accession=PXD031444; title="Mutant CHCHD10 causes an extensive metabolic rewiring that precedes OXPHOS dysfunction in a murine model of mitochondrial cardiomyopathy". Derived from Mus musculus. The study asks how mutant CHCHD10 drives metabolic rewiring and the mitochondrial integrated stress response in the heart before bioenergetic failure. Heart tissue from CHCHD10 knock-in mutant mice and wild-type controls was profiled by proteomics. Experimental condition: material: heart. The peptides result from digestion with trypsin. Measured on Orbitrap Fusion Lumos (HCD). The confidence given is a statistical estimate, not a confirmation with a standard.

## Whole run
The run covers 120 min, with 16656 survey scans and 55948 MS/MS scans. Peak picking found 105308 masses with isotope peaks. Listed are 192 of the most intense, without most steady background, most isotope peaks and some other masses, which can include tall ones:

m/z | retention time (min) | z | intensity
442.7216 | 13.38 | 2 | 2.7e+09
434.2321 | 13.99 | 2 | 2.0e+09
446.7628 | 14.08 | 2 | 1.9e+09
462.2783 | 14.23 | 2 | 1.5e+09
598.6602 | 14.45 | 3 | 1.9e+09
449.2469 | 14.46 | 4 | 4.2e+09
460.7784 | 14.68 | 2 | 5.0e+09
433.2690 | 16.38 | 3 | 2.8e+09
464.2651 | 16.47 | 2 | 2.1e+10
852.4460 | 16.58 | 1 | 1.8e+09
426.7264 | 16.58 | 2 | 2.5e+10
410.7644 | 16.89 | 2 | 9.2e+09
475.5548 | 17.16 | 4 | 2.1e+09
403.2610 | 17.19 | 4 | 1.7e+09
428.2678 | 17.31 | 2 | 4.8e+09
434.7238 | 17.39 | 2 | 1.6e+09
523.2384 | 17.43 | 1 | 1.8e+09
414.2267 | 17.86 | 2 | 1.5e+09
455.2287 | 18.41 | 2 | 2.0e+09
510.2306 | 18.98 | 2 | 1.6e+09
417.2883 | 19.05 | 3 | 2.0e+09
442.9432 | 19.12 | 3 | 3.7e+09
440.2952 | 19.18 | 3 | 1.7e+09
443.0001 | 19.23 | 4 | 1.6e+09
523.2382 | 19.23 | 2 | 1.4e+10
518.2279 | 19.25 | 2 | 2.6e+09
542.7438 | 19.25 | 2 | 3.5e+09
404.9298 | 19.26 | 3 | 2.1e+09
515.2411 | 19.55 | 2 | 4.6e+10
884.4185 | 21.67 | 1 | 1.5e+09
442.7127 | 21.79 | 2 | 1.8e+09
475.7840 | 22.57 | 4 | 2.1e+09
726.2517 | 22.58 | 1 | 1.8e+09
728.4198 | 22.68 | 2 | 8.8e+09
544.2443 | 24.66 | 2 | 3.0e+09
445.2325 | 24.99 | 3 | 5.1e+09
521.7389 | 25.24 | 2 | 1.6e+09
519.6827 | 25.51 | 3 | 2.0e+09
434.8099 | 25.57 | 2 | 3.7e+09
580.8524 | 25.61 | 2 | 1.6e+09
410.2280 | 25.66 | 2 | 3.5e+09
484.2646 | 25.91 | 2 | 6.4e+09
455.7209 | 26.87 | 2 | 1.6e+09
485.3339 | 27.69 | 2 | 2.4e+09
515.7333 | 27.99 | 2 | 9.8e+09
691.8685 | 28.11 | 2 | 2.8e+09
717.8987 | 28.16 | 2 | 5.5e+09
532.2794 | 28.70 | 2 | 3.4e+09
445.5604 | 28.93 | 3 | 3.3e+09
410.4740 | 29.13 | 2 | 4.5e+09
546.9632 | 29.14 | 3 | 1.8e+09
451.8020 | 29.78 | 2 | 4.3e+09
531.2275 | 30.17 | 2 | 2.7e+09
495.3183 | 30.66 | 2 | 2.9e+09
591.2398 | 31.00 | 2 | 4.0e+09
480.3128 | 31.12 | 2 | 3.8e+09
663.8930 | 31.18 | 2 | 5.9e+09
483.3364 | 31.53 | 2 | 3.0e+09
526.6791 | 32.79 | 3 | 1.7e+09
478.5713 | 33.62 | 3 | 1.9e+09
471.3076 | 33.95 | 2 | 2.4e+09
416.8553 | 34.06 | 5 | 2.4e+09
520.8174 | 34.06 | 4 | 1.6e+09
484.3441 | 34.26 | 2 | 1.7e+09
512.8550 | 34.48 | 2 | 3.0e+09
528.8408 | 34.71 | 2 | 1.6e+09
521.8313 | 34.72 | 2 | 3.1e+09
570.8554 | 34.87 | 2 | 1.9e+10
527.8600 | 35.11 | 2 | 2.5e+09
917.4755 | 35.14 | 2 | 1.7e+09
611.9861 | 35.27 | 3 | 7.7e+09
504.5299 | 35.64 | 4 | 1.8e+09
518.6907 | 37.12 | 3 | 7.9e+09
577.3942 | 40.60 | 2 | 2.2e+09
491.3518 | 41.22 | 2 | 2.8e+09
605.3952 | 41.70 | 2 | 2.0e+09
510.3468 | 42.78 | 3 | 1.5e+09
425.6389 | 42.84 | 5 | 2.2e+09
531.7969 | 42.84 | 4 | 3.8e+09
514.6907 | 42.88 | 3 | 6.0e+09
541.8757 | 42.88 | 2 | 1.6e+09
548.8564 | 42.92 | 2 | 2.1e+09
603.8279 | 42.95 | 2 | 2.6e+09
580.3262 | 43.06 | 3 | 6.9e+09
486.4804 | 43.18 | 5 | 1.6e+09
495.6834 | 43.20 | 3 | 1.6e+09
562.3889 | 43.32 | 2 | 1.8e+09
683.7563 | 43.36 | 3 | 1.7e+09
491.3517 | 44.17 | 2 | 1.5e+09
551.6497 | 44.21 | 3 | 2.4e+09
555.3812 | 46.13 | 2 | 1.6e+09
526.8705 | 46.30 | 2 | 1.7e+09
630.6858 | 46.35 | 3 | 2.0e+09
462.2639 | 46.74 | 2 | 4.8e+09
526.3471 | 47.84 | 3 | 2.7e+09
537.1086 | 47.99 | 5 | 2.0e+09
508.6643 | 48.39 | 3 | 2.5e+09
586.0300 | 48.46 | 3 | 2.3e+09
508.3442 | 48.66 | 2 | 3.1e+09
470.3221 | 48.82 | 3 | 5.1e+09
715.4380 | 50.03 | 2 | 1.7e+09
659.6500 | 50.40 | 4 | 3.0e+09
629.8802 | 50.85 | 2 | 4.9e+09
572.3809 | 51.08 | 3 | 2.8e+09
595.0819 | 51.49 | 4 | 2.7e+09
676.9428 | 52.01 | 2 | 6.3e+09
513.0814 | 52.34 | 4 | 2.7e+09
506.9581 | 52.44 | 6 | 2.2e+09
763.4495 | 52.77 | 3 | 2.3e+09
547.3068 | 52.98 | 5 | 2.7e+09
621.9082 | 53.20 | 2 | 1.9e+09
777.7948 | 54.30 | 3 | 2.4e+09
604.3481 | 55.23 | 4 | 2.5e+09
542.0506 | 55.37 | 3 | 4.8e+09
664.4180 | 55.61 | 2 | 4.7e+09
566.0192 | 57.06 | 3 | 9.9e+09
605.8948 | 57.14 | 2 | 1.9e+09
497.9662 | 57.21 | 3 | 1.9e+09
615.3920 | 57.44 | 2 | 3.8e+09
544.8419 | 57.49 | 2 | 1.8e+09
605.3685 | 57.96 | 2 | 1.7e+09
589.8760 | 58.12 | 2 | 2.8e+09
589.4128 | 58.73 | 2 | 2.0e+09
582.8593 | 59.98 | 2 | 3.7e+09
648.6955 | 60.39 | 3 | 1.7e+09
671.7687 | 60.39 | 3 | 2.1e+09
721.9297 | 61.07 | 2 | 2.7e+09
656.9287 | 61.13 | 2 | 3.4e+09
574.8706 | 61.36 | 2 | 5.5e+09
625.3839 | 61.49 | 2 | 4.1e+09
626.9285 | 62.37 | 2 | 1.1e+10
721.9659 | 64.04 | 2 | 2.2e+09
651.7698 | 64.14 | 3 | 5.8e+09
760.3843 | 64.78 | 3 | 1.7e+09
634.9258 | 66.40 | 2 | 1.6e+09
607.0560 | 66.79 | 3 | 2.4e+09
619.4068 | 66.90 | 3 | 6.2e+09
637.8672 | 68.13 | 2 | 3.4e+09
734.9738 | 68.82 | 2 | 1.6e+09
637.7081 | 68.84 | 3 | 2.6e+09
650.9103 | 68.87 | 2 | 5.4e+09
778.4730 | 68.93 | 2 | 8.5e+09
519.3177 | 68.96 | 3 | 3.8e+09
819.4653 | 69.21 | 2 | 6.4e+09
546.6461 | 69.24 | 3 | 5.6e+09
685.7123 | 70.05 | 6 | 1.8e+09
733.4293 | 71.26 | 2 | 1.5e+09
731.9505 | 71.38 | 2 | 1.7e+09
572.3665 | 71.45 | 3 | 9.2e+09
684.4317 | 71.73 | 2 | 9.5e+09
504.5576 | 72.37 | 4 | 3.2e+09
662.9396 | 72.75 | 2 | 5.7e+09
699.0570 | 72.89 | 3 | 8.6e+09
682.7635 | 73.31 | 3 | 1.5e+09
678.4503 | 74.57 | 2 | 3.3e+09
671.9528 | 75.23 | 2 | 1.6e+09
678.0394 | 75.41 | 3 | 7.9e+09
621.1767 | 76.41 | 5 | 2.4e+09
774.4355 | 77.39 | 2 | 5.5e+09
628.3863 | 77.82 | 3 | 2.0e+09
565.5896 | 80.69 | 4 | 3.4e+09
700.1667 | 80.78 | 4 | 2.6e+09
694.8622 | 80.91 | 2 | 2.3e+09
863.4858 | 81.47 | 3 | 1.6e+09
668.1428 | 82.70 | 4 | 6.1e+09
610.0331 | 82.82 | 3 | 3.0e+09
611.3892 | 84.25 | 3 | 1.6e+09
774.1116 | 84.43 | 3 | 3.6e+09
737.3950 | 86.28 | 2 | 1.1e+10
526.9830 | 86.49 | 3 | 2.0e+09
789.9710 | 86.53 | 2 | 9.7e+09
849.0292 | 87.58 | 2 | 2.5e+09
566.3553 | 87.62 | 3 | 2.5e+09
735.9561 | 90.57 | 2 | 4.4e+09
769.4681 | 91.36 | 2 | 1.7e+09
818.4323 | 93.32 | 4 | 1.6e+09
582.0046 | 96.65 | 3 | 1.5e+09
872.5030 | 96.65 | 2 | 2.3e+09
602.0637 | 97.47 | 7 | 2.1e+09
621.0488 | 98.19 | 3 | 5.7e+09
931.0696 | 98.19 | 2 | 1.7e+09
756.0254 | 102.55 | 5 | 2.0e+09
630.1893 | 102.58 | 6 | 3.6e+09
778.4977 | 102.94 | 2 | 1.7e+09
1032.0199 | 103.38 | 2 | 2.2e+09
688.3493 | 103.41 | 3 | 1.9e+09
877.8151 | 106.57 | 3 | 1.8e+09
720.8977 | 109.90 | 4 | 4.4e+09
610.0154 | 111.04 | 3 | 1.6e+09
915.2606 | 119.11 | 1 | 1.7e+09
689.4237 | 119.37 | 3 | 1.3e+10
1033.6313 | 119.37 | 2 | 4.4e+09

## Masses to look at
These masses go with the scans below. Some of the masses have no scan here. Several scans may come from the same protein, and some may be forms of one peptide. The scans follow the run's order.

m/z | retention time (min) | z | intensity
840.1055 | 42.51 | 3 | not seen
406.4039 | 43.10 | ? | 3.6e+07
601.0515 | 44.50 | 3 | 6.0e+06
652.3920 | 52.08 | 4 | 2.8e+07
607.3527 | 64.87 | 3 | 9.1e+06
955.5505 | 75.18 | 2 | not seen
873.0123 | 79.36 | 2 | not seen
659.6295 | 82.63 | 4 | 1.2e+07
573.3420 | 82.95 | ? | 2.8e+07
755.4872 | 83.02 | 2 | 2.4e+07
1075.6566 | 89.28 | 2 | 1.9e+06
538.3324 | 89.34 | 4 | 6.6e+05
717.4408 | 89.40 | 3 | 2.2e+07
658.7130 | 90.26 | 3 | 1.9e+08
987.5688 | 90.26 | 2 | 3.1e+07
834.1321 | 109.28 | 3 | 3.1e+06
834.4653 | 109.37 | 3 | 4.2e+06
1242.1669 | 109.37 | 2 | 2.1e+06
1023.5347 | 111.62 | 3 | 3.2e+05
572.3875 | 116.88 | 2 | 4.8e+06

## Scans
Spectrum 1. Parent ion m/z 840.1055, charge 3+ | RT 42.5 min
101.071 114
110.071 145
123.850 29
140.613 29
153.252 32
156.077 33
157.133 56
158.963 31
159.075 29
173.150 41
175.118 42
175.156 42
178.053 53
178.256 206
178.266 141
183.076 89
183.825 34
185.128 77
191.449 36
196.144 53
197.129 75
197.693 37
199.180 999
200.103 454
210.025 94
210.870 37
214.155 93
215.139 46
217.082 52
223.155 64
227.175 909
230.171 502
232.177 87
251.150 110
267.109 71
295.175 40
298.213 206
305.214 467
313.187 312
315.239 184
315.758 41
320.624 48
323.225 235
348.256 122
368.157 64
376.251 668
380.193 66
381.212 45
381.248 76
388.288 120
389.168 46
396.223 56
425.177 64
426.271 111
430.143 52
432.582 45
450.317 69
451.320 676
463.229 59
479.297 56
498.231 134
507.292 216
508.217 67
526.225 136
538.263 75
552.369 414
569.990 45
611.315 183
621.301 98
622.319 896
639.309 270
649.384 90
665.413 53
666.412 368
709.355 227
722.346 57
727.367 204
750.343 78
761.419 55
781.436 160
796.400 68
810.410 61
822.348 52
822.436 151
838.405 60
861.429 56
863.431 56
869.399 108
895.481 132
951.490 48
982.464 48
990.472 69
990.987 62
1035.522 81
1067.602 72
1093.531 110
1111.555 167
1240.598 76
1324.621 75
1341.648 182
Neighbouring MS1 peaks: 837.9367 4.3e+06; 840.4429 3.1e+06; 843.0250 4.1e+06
Peak assignments: 199.180 a2, 227.175 b2, 451.320 y1, 305.214 tag ion, 552.369 y2, 666.412 y3, 313.187 int(LAQ), 298.213 b3, 1341.648 y9, 1111.555 y7, 781.436 y4, 110.071 immonium H, 895.481 y5, 101.071 immonium Q, 426.271 b4, 649.384 y3-NH3, 1240.598 y8, 1324.621 y9-NH3, 990.472 y15^2, 796.400 y11^2, 380.193 int(EHL), 368.157 int(TEH), 425.177 int(GTEH), 389.168 int(TGTE)
Best candidate: ILAQITGTEHLTESENDNTK[+304.2071] (almost certain)
From: PDZ and LIM domain protein 5 (Pdlim5, Q8CI51)

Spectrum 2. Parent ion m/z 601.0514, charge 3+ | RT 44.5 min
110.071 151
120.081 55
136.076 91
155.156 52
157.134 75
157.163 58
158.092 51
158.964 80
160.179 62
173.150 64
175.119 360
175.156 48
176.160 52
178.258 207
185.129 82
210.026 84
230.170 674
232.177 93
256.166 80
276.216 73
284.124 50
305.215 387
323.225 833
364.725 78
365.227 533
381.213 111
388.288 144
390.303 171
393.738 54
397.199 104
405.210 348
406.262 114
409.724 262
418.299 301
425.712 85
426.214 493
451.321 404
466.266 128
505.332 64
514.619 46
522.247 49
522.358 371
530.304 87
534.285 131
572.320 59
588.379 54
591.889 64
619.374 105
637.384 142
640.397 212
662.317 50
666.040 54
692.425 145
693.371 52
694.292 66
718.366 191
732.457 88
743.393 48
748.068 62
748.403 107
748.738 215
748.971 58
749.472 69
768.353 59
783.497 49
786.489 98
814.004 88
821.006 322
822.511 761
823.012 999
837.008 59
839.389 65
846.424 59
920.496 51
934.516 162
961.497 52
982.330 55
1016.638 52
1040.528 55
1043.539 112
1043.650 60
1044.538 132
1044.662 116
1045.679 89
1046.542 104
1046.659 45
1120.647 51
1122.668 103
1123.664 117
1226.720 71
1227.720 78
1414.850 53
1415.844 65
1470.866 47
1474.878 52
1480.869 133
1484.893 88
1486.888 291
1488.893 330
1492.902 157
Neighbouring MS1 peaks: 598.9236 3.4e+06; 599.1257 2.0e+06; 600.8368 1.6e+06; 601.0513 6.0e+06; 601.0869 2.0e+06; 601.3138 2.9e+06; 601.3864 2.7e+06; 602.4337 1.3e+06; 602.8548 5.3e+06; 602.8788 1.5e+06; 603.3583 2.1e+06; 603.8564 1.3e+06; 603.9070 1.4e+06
Peak assignments: 451.321 y1, 305.215 tag ion, 522.358 y2, 418.299 b1, 640.397 b6^2, 390.303 a1, 692.425 y7^2, 637.384 y3, 619.374 b3, 732.457 b4, 505.332 b2, 591.889 y5^2
Best candidate: [+304.2071]-ISNLK[+304.2071]DAK[+304.2071] (highly likely)
From: Transcription elongation factor A protein 1 (Tcea1, P10711) (or a close relative)

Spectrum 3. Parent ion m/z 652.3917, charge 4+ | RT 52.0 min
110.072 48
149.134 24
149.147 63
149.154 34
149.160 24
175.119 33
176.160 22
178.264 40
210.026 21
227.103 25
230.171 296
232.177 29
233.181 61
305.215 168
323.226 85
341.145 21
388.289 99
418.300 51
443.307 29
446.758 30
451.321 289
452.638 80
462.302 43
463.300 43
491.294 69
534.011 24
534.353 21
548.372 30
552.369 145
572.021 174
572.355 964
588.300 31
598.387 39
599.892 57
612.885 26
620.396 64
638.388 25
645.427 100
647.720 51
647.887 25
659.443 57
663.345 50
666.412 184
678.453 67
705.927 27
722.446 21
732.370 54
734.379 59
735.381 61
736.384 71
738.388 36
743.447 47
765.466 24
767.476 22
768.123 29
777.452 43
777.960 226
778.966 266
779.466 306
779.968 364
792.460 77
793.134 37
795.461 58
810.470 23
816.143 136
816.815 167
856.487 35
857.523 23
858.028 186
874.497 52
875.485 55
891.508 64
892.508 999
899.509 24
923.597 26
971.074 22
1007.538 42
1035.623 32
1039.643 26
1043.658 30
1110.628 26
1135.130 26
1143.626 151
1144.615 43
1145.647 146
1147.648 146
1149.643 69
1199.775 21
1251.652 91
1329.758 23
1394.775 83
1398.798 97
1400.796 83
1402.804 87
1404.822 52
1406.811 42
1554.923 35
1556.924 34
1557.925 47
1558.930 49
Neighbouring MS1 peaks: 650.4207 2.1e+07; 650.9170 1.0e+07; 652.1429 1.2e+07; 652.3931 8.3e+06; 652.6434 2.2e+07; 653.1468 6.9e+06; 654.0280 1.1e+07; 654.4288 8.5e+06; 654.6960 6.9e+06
Peak assignments: 892.508 y5, 572.355 b6^3, 451.321 y1, 858.028 b6^2, 666.412 y3, 305.215 tag ion, 552.369 y2, 1251.652 y8, 452.638 b3^3, 792.460 int(K[+304.2071]PFD), 491.294 b1, 678.453 b3^2, 795.461 y4, 875.485 y5-NH3, 874.497 y5-H2O, 647.720 b8^3, 463.300 a1, 462.302 b2^2, 1007.538 y6, 446.758 y5^2, 923.597 b2, 647.887 p-H2O^4, 227.103 int(PE), 534.011 b5^3, 971.074 b8^2, 341.145 int(PEN), 534.353 y2-H2O
Best candidate: [+304.2071]-WK[+304.2071]K[+304.2071]PFDPENTK[+304.2071] (almost certain)
From: Alpha-1-antitrypsin 1-5 (Serpina1e, Q00898)

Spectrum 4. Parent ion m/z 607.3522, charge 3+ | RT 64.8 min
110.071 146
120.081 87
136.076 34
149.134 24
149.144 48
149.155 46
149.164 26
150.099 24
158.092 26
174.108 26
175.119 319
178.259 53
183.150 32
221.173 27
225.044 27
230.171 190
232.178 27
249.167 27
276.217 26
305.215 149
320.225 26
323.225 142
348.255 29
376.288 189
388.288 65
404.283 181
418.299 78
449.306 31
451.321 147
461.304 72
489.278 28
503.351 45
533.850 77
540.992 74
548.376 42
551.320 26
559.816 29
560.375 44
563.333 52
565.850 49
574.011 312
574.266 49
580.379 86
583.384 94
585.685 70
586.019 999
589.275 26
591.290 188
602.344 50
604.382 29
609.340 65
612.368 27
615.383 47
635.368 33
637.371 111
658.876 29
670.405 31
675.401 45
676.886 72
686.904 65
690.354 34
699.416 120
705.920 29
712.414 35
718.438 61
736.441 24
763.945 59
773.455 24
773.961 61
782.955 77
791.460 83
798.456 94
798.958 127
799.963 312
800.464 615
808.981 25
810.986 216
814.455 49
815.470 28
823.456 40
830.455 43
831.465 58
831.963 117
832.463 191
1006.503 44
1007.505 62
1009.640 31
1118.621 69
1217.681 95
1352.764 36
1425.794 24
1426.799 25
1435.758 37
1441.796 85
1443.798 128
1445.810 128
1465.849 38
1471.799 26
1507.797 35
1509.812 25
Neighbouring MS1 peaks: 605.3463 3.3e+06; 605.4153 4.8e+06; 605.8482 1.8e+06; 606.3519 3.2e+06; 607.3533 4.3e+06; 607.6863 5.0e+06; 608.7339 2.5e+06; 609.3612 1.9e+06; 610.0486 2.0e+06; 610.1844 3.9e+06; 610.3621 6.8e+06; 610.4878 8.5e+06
Peak assignments: 586.019 p-CH4SO^3, 175.119 y1, 376.288 a1, 591.290 y5, 404.283 b1, 305.215 tag ion, 120.081 immonium F, 574.266 y5-NH3, 814.455 b9-H2O^2, 565.850 b4^2, 615.383 b5^2, 1352.764 y9-CH4SO, 690.354 y6, 635.368 y8^2, 551.320 b2, 158.092 y1-NH3
Best candidate: [+304.2071]-VM[+15.9949]FK[+304.2071]VPGFDR (highly likely)
From: Acyl-coenzyme A thioesterase 13 (Acot13, Q9CQR4)

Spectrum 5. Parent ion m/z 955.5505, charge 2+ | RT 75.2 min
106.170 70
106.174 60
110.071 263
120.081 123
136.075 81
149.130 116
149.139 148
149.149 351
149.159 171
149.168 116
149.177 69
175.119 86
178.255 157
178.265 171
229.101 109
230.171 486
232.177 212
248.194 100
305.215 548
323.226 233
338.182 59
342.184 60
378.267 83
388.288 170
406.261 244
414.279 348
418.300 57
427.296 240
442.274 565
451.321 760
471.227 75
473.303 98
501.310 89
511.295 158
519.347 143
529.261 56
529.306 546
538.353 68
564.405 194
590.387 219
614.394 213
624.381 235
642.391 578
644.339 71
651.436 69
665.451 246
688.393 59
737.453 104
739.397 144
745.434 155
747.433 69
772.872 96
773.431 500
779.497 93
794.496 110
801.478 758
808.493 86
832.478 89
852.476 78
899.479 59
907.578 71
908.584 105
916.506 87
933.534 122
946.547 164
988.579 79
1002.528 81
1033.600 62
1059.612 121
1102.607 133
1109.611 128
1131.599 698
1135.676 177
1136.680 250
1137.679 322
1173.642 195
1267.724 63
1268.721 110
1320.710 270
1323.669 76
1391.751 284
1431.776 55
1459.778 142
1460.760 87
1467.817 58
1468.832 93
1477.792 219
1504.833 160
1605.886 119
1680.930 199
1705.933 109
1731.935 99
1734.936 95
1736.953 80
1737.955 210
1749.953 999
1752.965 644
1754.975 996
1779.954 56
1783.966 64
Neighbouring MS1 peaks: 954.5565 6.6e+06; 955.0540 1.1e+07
Peak assignments: 451.321 y1, 1131.599 b8, 305.215 tag ion, 1391.751 y10, 1320.710 y9, 406.261 b1, 590.387 b3, 1173.642 y8, 946.547 p-H2O^2, 1504.833 y11, 519.347 b2, 1459.778 b11, 1102.607 y7, 120.081 immonium F, 737.453 b4, 779.497 y4, 916.506 y5, 808.493 b5, 378.267 a1, 899.479 y5-NH3, 1431.776 a11
Best candidate: [+304.2071]-TLAFASVDLTNK[+304.2071], carrying a sodium ion in place of a proton (+21.982 Da) at an undetermined site (highly likely)
From: Acyl-coenzyme A thioesterase 13 (Acot13, Q9CQR4)

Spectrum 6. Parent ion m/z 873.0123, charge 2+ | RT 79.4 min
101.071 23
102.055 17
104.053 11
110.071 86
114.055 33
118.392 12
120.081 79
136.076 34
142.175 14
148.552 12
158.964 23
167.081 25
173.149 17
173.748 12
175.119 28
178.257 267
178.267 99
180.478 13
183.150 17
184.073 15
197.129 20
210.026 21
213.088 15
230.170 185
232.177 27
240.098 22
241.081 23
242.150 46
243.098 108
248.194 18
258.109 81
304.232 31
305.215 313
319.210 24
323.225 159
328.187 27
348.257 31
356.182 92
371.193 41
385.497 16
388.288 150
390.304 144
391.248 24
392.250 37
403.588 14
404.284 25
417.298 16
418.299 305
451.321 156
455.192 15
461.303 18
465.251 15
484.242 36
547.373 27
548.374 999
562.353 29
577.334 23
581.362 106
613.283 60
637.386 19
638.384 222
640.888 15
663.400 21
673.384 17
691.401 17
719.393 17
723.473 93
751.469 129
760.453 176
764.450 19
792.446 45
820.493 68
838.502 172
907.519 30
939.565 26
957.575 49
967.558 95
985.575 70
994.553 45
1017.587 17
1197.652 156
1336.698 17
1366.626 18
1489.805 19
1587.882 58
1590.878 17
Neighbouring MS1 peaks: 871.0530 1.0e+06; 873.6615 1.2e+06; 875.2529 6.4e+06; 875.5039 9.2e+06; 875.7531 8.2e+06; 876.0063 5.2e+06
Peak assignments: 548.374 y2, 305.215 tag ion, 418.299 b1, 638.384 b3, 760.453 y4, 838.502 b5, 451.321 y1, 1197.652 b8, 390.304 a1, 751.469 b4, 581.362 b2, 967.558 b6-H2O, 723.473 a4, 120.081 immonium F, 985.575 b6, 820.493 b5-H2O, 957.575 a6, 994.553 y6, 136.076 immonium Y, 907.519 y5, 663.400 y3, 213.088 int(PD)
Best candidate: [+304.2071]-IYGISFPDPK[+304.2071] (almost certain)
From: Threonine--tRNA ligase 1, cytoplasmic (Tars1, Q9D0R2)

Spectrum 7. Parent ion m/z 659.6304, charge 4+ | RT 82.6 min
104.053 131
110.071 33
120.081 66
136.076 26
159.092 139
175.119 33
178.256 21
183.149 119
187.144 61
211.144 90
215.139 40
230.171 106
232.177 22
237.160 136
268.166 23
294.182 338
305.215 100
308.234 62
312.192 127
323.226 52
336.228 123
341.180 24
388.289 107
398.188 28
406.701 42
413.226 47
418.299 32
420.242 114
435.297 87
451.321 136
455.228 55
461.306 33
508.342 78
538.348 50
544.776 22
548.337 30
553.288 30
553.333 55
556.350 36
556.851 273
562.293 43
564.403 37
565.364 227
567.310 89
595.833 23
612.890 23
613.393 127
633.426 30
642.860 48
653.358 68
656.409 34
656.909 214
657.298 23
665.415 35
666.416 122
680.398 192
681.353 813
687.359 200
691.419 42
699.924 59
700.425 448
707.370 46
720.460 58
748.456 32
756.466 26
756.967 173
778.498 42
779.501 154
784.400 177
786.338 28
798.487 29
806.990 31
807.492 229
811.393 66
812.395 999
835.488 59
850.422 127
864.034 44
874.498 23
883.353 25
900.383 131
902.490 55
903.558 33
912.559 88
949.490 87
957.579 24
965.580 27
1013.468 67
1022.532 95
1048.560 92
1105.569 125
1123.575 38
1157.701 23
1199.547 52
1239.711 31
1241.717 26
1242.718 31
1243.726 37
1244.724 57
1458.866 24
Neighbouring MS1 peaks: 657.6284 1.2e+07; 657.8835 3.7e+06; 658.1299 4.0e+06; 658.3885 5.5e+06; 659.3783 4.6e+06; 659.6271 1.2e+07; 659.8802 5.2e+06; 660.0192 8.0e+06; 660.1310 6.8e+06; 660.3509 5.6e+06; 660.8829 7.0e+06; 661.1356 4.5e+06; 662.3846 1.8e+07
Peak assignments: 812.395 b4, 681.353 b3, 700.425 y8^2, 294.182 int(PLT-H2O), 556.851 y5^2, 807.492 y10^2, 565.364 y3, 656.909 y7^2, 680.398 y4, 784.400 a4, 756.967 y9^2, 451.321 y1, 104.053 immonium M, 312.192 int(PLT), 613.393 y6^2, 1105.569 b7-H2O, 183.149 int(PL-CO), 420.242 b1, 305.215 tag ion, 1022.532 b6, 211.144 int(PL), 567.310 b2, 912.559 y12^2, 508.342 y2, 653.358 a3, 120.081 immonium F, 187.144 int(LT-CO), 720.460 int(SSLK[+304.2071]), 864.034 y11^2, 691.419 y8-H2O^2, 215.139 int(LT), 1123.575 b7, 903.558 y12-H2O^2, 748.456 y9-NH3^2, 548.337 y3-NH3, 633.426 int(SLK[+304.2071]), 798.487 y10-H2O^2
Best candidate: [+304.2071]-DFNMPLTISSLK[+304.2071]DGGK[+304.2071] (almost certain)
From: PDZ and LIM domain protein 5 (Pdlim5, Q8CI51)

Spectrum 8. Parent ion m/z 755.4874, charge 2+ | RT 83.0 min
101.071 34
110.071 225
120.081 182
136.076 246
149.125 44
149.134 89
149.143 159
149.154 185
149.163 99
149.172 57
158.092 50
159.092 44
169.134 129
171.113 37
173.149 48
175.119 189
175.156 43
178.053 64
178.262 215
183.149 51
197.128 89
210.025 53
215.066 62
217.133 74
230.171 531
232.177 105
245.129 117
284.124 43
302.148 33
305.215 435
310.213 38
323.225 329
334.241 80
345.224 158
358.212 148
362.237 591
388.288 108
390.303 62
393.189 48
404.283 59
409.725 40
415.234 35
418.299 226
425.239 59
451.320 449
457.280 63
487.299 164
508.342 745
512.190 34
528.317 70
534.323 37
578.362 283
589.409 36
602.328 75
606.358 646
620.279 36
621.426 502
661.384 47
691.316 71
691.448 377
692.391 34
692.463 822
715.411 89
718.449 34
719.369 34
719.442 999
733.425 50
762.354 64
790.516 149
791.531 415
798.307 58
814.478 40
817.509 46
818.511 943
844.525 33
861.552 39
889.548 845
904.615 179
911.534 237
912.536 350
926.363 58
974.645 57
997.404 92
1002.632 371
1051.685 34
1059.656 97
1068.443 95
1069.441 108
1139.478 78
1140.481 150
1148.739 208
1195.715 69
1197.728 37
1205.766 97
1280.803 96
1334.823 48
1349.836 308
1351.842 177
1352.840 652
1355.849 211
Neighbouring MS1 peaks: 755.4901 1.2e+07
Peak assignments: 719.442 b4, 818.511 b5, 889.548 b6, 692.463 y4, 508.342 y2, 606.358 b3, 362.237 b1, 621.426 y3, 451.320 y1, 305.215 tag ion, 791.531 y5, 691.448 a4, 1002.632 b7, 578.362 a3, 1148.739 y8, 120.081 immonium F, 904.615 y6, 790.516 a5, 358.212 int(PFL), 245.129 int(PF), 1059.656 b8, 334.241 a1, 217.133 int(PF-CO), 528.317 int(PFLVA), 457.280 int(PFLV), 861.552 a6, 171.113 int(VA), 1051.685 y7
Best candidate: [+304.2071]-GPFLVALGK[+304.2071] (almost certain)
From: PDZ and LIM domain protein 5 (Pdlim5, Q8CI51)

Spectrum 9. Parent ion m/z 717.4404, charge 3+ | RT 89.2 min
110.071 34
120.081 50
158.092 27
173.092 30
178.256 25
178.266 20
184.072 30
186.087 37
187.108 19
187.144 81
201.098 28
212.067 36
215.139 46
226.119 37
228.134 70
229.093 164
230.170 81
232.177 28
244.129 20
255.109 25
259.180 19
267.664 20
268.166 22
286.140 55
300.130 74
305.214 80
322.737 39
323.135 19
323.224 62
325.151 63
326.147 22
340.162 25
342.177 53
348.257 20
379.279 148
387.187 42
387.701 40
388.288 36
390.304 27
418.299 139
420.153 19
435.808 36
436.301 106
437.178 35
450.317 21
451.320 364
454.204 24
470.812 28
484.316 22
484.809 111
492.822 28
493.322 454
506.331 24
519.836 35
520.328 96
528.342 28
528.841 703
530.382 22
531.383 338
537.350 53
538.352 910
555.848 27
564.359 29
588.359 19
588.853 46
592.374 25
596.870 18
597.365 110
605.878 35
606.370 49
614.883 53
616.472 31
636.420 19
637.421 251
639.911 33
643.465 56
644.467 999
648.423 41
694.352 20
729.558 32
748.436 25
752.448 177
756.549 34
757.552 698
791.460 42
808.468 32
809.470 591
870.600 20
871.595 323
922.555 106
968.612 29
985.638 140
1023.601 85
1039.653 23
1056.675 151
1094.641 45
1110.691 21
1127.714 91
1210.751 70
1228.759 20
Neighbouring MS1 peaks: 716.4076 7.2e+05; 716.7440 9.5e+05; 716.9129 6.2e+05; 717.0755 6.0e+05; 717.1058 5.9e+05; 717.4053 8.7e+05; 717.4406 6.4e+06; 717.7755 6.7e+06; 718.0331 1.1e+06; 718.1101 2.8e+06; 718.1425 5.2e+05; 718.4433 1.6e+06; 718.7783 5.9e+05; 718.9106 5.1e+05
Peak assignments: 644.467 b3, 538.352 y2, 757.552 b4, 809.470 y5, 451.320 y1, 531.383 b2, 871.595 b5, 637.421 y3, 752.448 y4, 229.093 int(NN), 1056.675 b7, 985.638 b6, 418.299 b1, 922.555 y6, 1127.714 b8, 1023.601 y7, 187.144 int(TL-CO), 305.214 tag ion, 300.130 int(NNA), 1210.751 b9-H2O, 228.134 int(IN), 286.140 int(LGD), 342.177 int(INN), 215.139 int(TL), 1094.641 y8, 387.187 int(TLGD), 791.460 y5-H2O, 226.119 int(AAT-H2O), 186.087 int(NA), 729.558 a4, 616.472 a3, 173.092 int(AT), 968.612 b6-NH3, 201.098 int(NN-CO), 158.092 int(NA-CO), 390.304 a1, 1039.653 b7-NH3, 1110.691 b8-NH3, 244.129 int(AAT), 1228.759 b9, 187.108 int(VS)
Best candidate: [+304.2071]-LLLINNAATLGDVSK[+304.2071] (almost certain)
From: Sepiapterin reductase (Spr, Q64105)

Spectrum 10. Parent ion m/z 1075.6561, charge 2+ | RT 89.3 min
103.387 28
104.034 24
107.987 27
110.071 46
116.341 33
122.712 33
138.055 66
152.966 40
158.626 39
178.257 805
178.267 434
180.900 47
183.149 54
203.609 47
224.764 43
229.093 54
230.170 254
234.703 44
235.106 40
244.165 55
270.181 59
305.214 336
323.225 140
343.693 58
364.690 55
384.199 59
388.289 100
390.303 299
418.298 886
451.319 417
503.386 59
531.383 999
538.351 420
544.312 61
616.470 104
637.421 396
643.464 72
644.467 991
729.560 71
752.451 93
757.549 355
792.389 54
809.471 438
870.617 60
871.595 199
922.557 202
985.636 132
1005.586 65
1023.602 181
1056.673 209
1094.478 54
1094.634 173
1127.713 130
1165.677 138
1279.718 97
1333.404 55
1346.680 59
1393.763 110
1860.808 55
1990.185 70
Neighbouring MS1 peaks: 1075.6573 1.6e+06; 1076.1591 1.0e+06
The same neutral mass as scan 9, at another charge and at about the same time. Shared peaks include scan 9's y1, y2, y3, y4, y5, y6, y7 and y8.
Peak assignments: 531.383 b2, 644.467 b3, 418.298 b1, 809.471 y5, 538.351 y2, 451.319 y1, 637.421 y3, 757.549 b4, 305.214 tag ion, 390.303 a1, 1056.673 b7, 922.557 y6, 871.595 b5, 1023.602 y7, 1094.634 y8, 1165.677 y9, 985.636 b6, 1127.713 b8, 1393.763 y11, 616.470 a3, 1279.718 y10, 752.451 y4, 729.560 a4, 1005.586 y7-H2O, 503.386 a2, 229.093 int(NN)
Best candidate: [+304.2071]-LLLINNAATLGDVSK[+304.2071] (almost certain)
From: Sepiapterin reductase (Spr, Q64105)

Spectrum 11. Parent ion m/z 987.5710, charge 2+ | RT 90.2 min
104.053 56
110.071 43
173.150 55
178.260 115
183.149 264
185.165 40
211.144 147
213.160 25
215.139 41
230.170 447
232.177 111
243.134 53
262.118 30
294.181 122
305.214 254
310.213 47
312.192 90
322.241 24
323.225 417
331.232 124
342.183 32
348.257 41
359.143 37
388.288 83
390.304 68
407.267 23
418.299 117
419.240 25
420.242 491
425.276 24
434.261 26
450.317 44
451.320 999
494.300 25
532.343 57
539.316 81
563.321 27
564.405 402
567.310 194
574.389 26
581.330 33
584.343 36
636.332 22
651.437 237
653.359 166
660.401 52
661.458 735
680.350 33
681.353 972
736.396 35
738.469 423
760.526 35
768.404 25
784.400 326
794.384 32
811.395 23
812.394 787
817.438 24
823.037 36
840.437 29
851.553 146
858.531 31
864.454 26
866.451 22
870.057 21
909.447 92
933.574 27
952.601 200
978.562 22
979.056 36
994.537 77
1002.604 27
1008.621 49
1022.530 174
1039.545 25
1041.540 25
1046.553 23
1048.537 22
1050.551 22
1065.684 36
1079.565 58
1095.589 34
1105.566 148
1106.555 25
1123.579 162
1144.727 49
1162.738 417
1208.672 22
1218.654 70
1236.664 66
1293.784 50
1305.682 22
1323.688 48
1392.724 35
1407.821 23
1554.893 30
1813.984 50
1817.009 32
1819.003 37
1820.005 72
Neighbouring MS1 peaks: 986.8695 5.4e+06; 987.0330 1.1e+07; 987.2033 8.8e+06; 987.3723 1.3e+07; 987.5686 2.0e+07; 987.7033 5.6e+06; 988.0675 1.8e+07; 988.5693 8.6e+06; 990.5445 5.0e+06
Against scan 7, the neutral mass is about 661.37 Da lighter. The peaks in common include scan 7's b1, b2, b3, b4, b6, b7 and y1.
Peak assignments: 451.320 y1, 681.353 b3, 812.394 b4, 420.242 b1, 738.469 y4, 1162.738 y8, 564.405 y2, 784.400 a4, 183.149 int(PL-CO), 305.214 tag ion, 651.437 y3, 952.601 y6, 567.310 b2, 1022.530 b6, 653.359 a3, 1123.579 b7, 1105.566 b7-H2O, 211.144 int(PL), 851.553 y5, 294.181 int(PLT-H2O), 909.447 b5, 312.192 int(PLT), 539.316 a2, 994.537 a6, 1218.654 b8-H2O, 1236.664 b8, 104.053 immonium M, 1293.784 y9, 1144.727 y8-H2O, 1323.688 b9, 215.139 int(LT), 979.056 p-NH3^2, 1065.684 y7, 1392.724 b10-H2O, 1095.589 a7, 794.384 b4-H2O, 342.183 int(MPL), 1554.893 y11, 262.118 int(FN), 1106.555 b7-NH3, 425.276 int(PLTI), 1407.821 y10, 1208.672 a8, 978.562 p-H2O^2, 1305.682 b9-H2O
Best candidate: [+304.2071]-DFNMPLTISSLK[+304.2071] (almost certain)
From: PDZ and LIM domain protein 5 (Pdlim5, Q8CI51)

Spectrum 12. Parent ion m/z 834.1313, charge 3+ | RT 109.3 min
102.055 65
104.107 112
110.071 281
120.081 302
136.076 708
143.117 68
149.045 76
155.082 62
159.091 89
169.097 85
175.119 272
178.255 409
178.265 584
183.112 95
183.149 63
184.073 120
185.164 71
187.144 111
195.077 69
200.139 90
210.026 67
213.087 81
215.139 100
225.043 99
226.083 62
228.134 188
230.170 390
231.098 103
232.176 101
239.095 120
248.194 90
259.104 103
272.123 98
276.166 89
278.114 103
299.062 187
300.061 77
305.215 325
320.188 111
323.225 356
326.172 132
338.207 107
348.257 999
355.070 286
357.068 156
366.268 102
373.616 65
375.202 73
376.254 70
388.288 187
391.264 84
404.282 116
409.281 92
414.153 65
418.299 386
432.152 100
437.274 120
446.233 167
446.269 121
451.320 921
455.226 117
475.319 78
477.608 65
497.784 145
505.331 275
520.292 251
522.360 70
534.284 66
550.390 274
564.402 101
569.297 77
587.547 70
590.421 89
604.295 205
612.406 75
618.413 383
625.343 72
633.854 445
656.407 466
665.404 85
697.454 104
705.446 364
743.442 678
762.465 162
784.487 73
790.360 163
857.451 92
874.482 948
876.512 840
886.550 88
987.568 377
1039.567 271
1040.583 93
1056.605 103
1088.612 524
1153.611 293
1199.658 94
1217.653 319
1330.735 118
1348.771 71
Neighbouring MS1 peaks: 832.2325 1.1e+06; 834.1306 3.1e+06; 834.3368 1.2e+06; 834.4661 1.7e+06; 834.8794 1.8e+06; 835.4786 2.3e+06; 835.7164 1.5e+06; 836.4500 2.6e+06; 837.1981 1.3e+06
Peak assignments: 876.512 b6, 136.076 immonium Y, 743.442 y7, 656.407 y6, 418.299 b1, 618.413 b3, 705.446 b4, 305.215 tag ion, 1153.611 b8, 505.331 b2, 175.119 y1, 1039.567 b7, 762.465 b5, 446.269 y4, 259.104 int(SGN), 276.166 y2, 590.421 a3, 102.055 immonium E
Best candidate: [+304.2071]-LSISGNYNLETLM[+15.9949]SPLGITR at M+1 (highly likely)
From: Alpha-1-antitrypsin 1-5 (Serpina1e, Q00898)

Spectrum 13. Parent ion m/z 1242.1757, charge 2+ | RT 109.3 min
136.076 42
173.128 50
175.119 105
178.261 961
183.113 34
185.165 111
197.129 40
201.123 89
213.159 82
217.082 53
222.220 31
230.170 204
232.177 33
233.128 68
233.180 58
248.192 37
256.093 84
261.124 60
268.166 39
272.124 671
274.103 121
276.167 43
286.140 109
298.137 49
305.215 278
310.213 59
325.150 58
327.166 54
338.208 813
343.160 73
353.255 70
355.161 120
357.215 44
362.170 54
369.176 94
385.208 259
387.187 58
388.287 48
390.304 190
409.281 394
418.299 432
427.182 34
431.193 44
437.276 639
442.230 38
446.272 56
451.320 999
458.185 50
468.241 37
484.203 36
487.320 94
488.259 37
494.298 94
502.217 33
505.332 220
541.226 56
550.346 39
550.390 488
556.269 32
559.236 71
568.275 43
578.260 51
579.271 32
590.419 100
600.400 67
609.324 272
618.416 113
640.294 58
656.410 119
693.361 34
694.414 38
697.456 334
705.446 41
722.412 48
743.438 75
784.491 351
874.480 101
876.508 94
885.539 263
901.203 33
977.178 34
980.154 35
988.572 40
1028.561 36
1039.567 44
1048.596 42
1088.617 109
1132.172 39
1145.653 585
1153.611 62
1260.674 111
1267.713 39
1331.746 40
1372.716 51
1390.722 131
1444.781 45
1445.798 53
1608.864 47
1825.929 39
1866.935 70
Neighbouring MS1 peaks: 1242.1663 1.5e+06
Peak assignments: 418.299 b1, 305.215 tag ion, 609.324 y11^2, 505.332 b2, 390.304 a1, 656.410 y6, 618.416 b3, 1088.617 y10, 175.119 y1, 874.480 y8, 590.419 a3, 487.320 b2-H2O, 876.508 b6, 743.438 y7, 600.400 b3-H2O, 1153.611 b8, 446.272 y4, 1444.781 y13, 1039.567 b7, 276.167 y2, 136.076 immonium Y, 705.446 b4
Best candidate: [+304.2071]-LSISGNYNLETLMSPLGITR (almost certain)
From: Alpha-1-antitrypsin 1-5 (Serpina1e, Q00898)

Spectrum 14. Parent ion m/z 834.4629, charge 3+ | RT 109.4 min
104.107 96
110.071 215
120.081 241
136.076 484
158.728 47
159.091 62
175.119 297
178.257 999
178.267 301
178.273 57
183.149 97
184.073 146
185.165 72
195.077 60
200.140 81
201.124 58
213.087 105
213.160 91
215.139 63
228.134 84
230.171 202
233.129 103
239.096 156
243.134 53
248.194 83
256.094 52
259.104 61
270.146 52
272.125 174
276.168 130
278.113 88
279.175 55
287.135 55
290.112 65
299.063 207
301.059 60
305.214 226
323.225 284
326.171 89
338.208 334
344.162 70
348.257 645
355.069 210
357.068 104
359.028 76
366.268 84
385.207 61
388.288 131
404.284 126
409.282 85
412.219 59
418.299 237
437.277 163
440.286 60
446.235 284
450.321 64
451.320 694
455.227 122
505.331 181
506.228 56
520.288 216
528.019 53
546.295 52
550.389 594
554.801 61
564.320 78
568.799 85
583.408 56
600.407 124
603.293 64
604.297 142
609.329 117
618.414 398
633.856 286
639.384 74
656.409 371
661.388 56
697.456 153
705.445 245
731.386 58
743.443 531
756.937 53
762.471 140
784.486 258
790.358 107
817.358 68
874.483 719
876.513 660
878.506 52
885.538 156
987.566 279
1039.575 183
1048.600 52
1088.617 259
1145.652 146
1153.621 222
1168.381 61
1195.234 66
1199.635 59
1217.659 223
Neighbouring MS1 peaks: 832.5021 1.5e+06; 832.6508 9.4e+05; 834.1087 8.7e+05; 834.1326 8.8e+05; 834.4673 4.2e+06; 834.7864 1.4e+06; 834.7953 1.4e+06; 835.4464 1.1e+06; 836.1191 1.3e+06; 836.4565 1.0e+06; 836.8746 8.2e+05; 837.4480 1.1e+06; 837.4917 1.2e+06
Peak assignments: 876.513 b6, 743.443 y7, 136.076 immonium Y, 618.414 b3, 656.409 y6, 175.119 y1, 705.445 b4, 418.299 b1, 305.214 tag ion, 1153.621 b8, 1039.575 b7, 505.331 b2, 762.471 b5, 276.168 y2, 600.407 b3-H2O, 639.384 y6-NH3, 259.104 int(SGN)
Best candidate: [+304.2071]-LSISGNYNLETLM[+15.9949]SPLGITR at M+2 (highly likely)
From: Alpha-1-antitrypsin 1-5 (Serpina1e, Q00898)

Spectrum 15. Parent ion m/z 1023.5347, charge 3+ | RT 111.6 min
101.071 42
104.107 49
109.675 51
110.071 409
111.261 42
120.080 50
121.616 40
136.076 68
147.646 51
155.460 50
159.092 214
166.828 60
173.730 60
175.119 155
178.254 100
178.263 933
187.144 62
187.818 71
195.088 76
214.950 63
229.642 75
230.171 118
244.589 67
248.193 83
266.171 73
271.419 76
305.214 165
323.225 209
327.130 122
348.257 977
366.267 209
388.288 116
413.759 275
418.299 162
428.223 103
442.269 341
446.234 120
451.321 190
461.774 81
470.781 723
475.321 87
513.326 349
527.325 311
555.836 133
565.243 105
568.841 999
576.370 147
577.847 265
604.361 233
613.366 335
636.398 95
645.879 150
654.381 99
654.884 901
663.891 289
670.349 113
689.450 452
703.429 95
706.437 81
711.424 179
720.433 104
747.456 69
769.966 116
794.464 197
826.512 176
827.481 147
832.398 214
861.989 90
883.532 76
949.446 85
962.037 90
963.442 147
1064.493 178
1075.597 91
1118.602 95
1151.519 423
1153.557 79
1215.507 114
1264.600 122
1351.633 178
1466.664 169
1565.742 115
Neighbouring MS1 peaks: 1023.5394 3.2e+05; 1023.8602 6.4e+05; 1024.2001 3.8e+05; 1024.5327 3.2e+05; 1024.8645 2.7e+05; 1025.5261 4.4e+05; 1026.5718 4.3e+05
Peak assignments: 568.841 b9-H2O^2, 654.884 b11-H2O^2, 470.781 b7^2, 689.450 b4, 1151.519 y10-CH4SO, 110.071 immonium H, 442.269 b6^2, 613.366 b10^2, 527.325 b8^2, 663.891 b11^2, 413.759 b5^2, 577.847 b9^2, 604.361 b10-H2O^2, 832.398 y7-CH4SO, 711.424 b12-H2O^2, 1351.633 y12-CH4SO, 1064.493 y9-CH4SO, 826.512 b5, 1466.664 y13-CH4SO, 305.214 tag ion, 418.299 b1, 175.119 y1, 963.442 y8-CH4SO, 576.370 b3, 827.481 b14^2, 1264.600 y11-CH4SO, 769.966 b13^2, 1215.507 y10, 565.243 y4, 720.433 b12^2, 962.037 b17-H2O^2, 861.989 b15-H2O^2, 475.321 b2, 949.446 y17-NH3^2, 461.774 b7-H2O^2, 195.088 int(HG), 883.532 b6
Best candidate: [+304.2071]-LGTLHGGLTATLVDSISTMALM[+15.9949]C[+57.0215]TER (about even); or [+304.2071]-LGTLHGGLTATLVDSISTM[+15.9949]ALMC[+57.0215]TER (about even)
From: Acyl-coenzyme A thioesterase 13 (Acot13, Q9CQR4)

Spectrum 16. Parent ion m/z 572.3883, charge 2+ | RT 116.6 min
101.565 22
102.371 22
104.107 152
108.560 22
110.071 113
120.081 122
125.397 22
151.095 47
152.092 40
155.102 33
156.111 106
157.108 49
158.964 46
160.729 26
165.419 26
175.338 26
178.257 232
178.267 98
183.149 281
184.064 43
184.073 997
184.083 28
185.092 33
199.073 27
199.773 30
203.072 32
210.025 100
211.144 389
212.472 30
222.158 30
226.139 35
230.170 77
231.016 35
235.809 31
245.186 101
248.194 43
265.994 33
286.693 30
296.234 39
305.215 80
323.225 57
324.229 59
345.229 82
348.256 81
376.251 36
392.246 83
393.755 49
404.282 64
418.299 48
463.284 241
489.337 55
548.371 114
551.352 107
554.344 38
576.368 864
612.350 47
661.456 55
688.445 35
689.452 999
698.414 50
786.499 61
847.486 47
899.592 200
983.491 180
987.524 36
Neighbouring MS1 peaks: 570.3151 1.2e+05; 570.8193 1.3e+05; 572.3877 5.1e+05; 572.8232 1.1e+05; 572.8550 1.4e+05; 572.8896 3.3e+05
Peak assignments: 689.452 b4, 576.368 b3, 463.284 b2, 899.592 b6, 548.371 a3, 245.186 y2, 392.246 b1, 305.215 tag ion, 786.499 b5, 324.229 int(IIP), 661.456 a4
Best candidate: [+304.2071]-SAIIPLIL (highly likely)
From: Trans-2,3-enoyl-CoA reductase-like (Tecrl, Q8BFZ1)

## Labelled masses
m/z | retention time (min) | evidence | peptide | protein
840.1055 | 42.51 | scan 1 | ILAQITGTEHLTESENDNTK[+304.2071] | Pdlim5
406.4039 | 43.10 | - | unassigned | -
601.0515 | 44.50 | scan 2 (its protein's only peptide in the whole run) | [+304.2071]-ISNLK[+304.2071]DAK[+304.2071] | Tcea1 (or a close relative) (rests on one peptide)
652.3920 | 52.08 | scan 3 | [+304.2071]-WK[+304.2071]K[+304.2071]PFDPENTK[+304.2071] | Serpina1e
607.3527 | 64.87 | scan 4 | [+304.2071]-VM[+15.9949]FK[+304.2071]VPGFDR | Acot13
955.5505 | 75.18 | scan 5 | [+304.2071]-TLAFASVDLTNK[+304.2071] and a sodium ion in place of a proton (+21.982 Da), position not fixed by the fragments | Acot13
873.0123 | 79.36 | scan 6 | [+304.2071]-IYGISFPDPK[+304.2071] | Tars1
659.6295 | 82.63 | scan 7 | [+304.2071]-DFNMPLTISSLK[+304.2071]DGGK[+304.2071] | Pdlim5
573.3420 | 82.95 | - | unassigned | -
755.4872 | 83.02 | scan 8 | [+304.2071]-GPFLVALGK[+304.2071] | Pdlim5
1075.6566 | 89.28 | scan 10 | [+304.2071]-LLLINNAATLGDVSK[+304.2071] | Spr
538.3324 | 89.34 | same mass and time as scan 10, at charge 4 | [+304.2071]-LLLINNAATLGDVSK[+304.2071] | Spr
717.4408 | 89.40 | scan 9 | [+304.2071]-LLLINNAATLGDVSK[+304.2071] | Spr
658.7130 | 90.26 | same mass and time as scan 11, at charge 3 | [+304.2071]-DFNMPLTISSLK[+304.2071] | Pdlim5
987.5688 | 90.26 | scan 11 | [+304.2071]-DFNMPLTISSLK[+304.2071] | Pdlim5
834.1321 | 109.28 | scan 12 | [+304.2071]-LSISGNYNLETLM[+15.9949]SPLGITR at M+1 | Serpina1e
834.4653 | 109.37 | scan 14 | [+304.2071]-LSISGNYNLETLM[+15.9949]SPLGITR at M+2 | Serpina1e
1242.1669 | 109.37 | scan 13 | [+304.2071]-LSISGNYNLETLMSPLGITR | Serpina1e
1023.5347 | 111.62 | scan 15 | [+304.2071]-LGTLHGGLTATLVDSISTMALM[+15.9949]C[+57.0215]TER (site uncertain) | Acot13
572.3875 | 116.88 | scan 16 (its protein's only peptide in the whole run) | [+304.2071]-SAIIPLIL | Tecrl (rests on one peptide)

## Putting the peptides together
- Scans 1, 7, 8 and 11: 4 peptides of PDZ and LIM domain protein 5 (Pdlim5, Q8CI51). These scans cover residues 23-38, 285-304 and 424-432 of its 591 residues.
- Scans 3, 12, 13 and 14: 2 peptides of Alpha-1-antitrypsin 1-5 (Serpina1e, Q00898). These scans cover residues 212-222 and 309-328 of its 413 residues.
- Scans 4, 5 and 15: 3 peptides of Acyl-coenzyme A thioesterase 13 (Acot13, Q9CQR4). These scans cover residues 14-23, 52-77 and 112-123 of its 140 residues.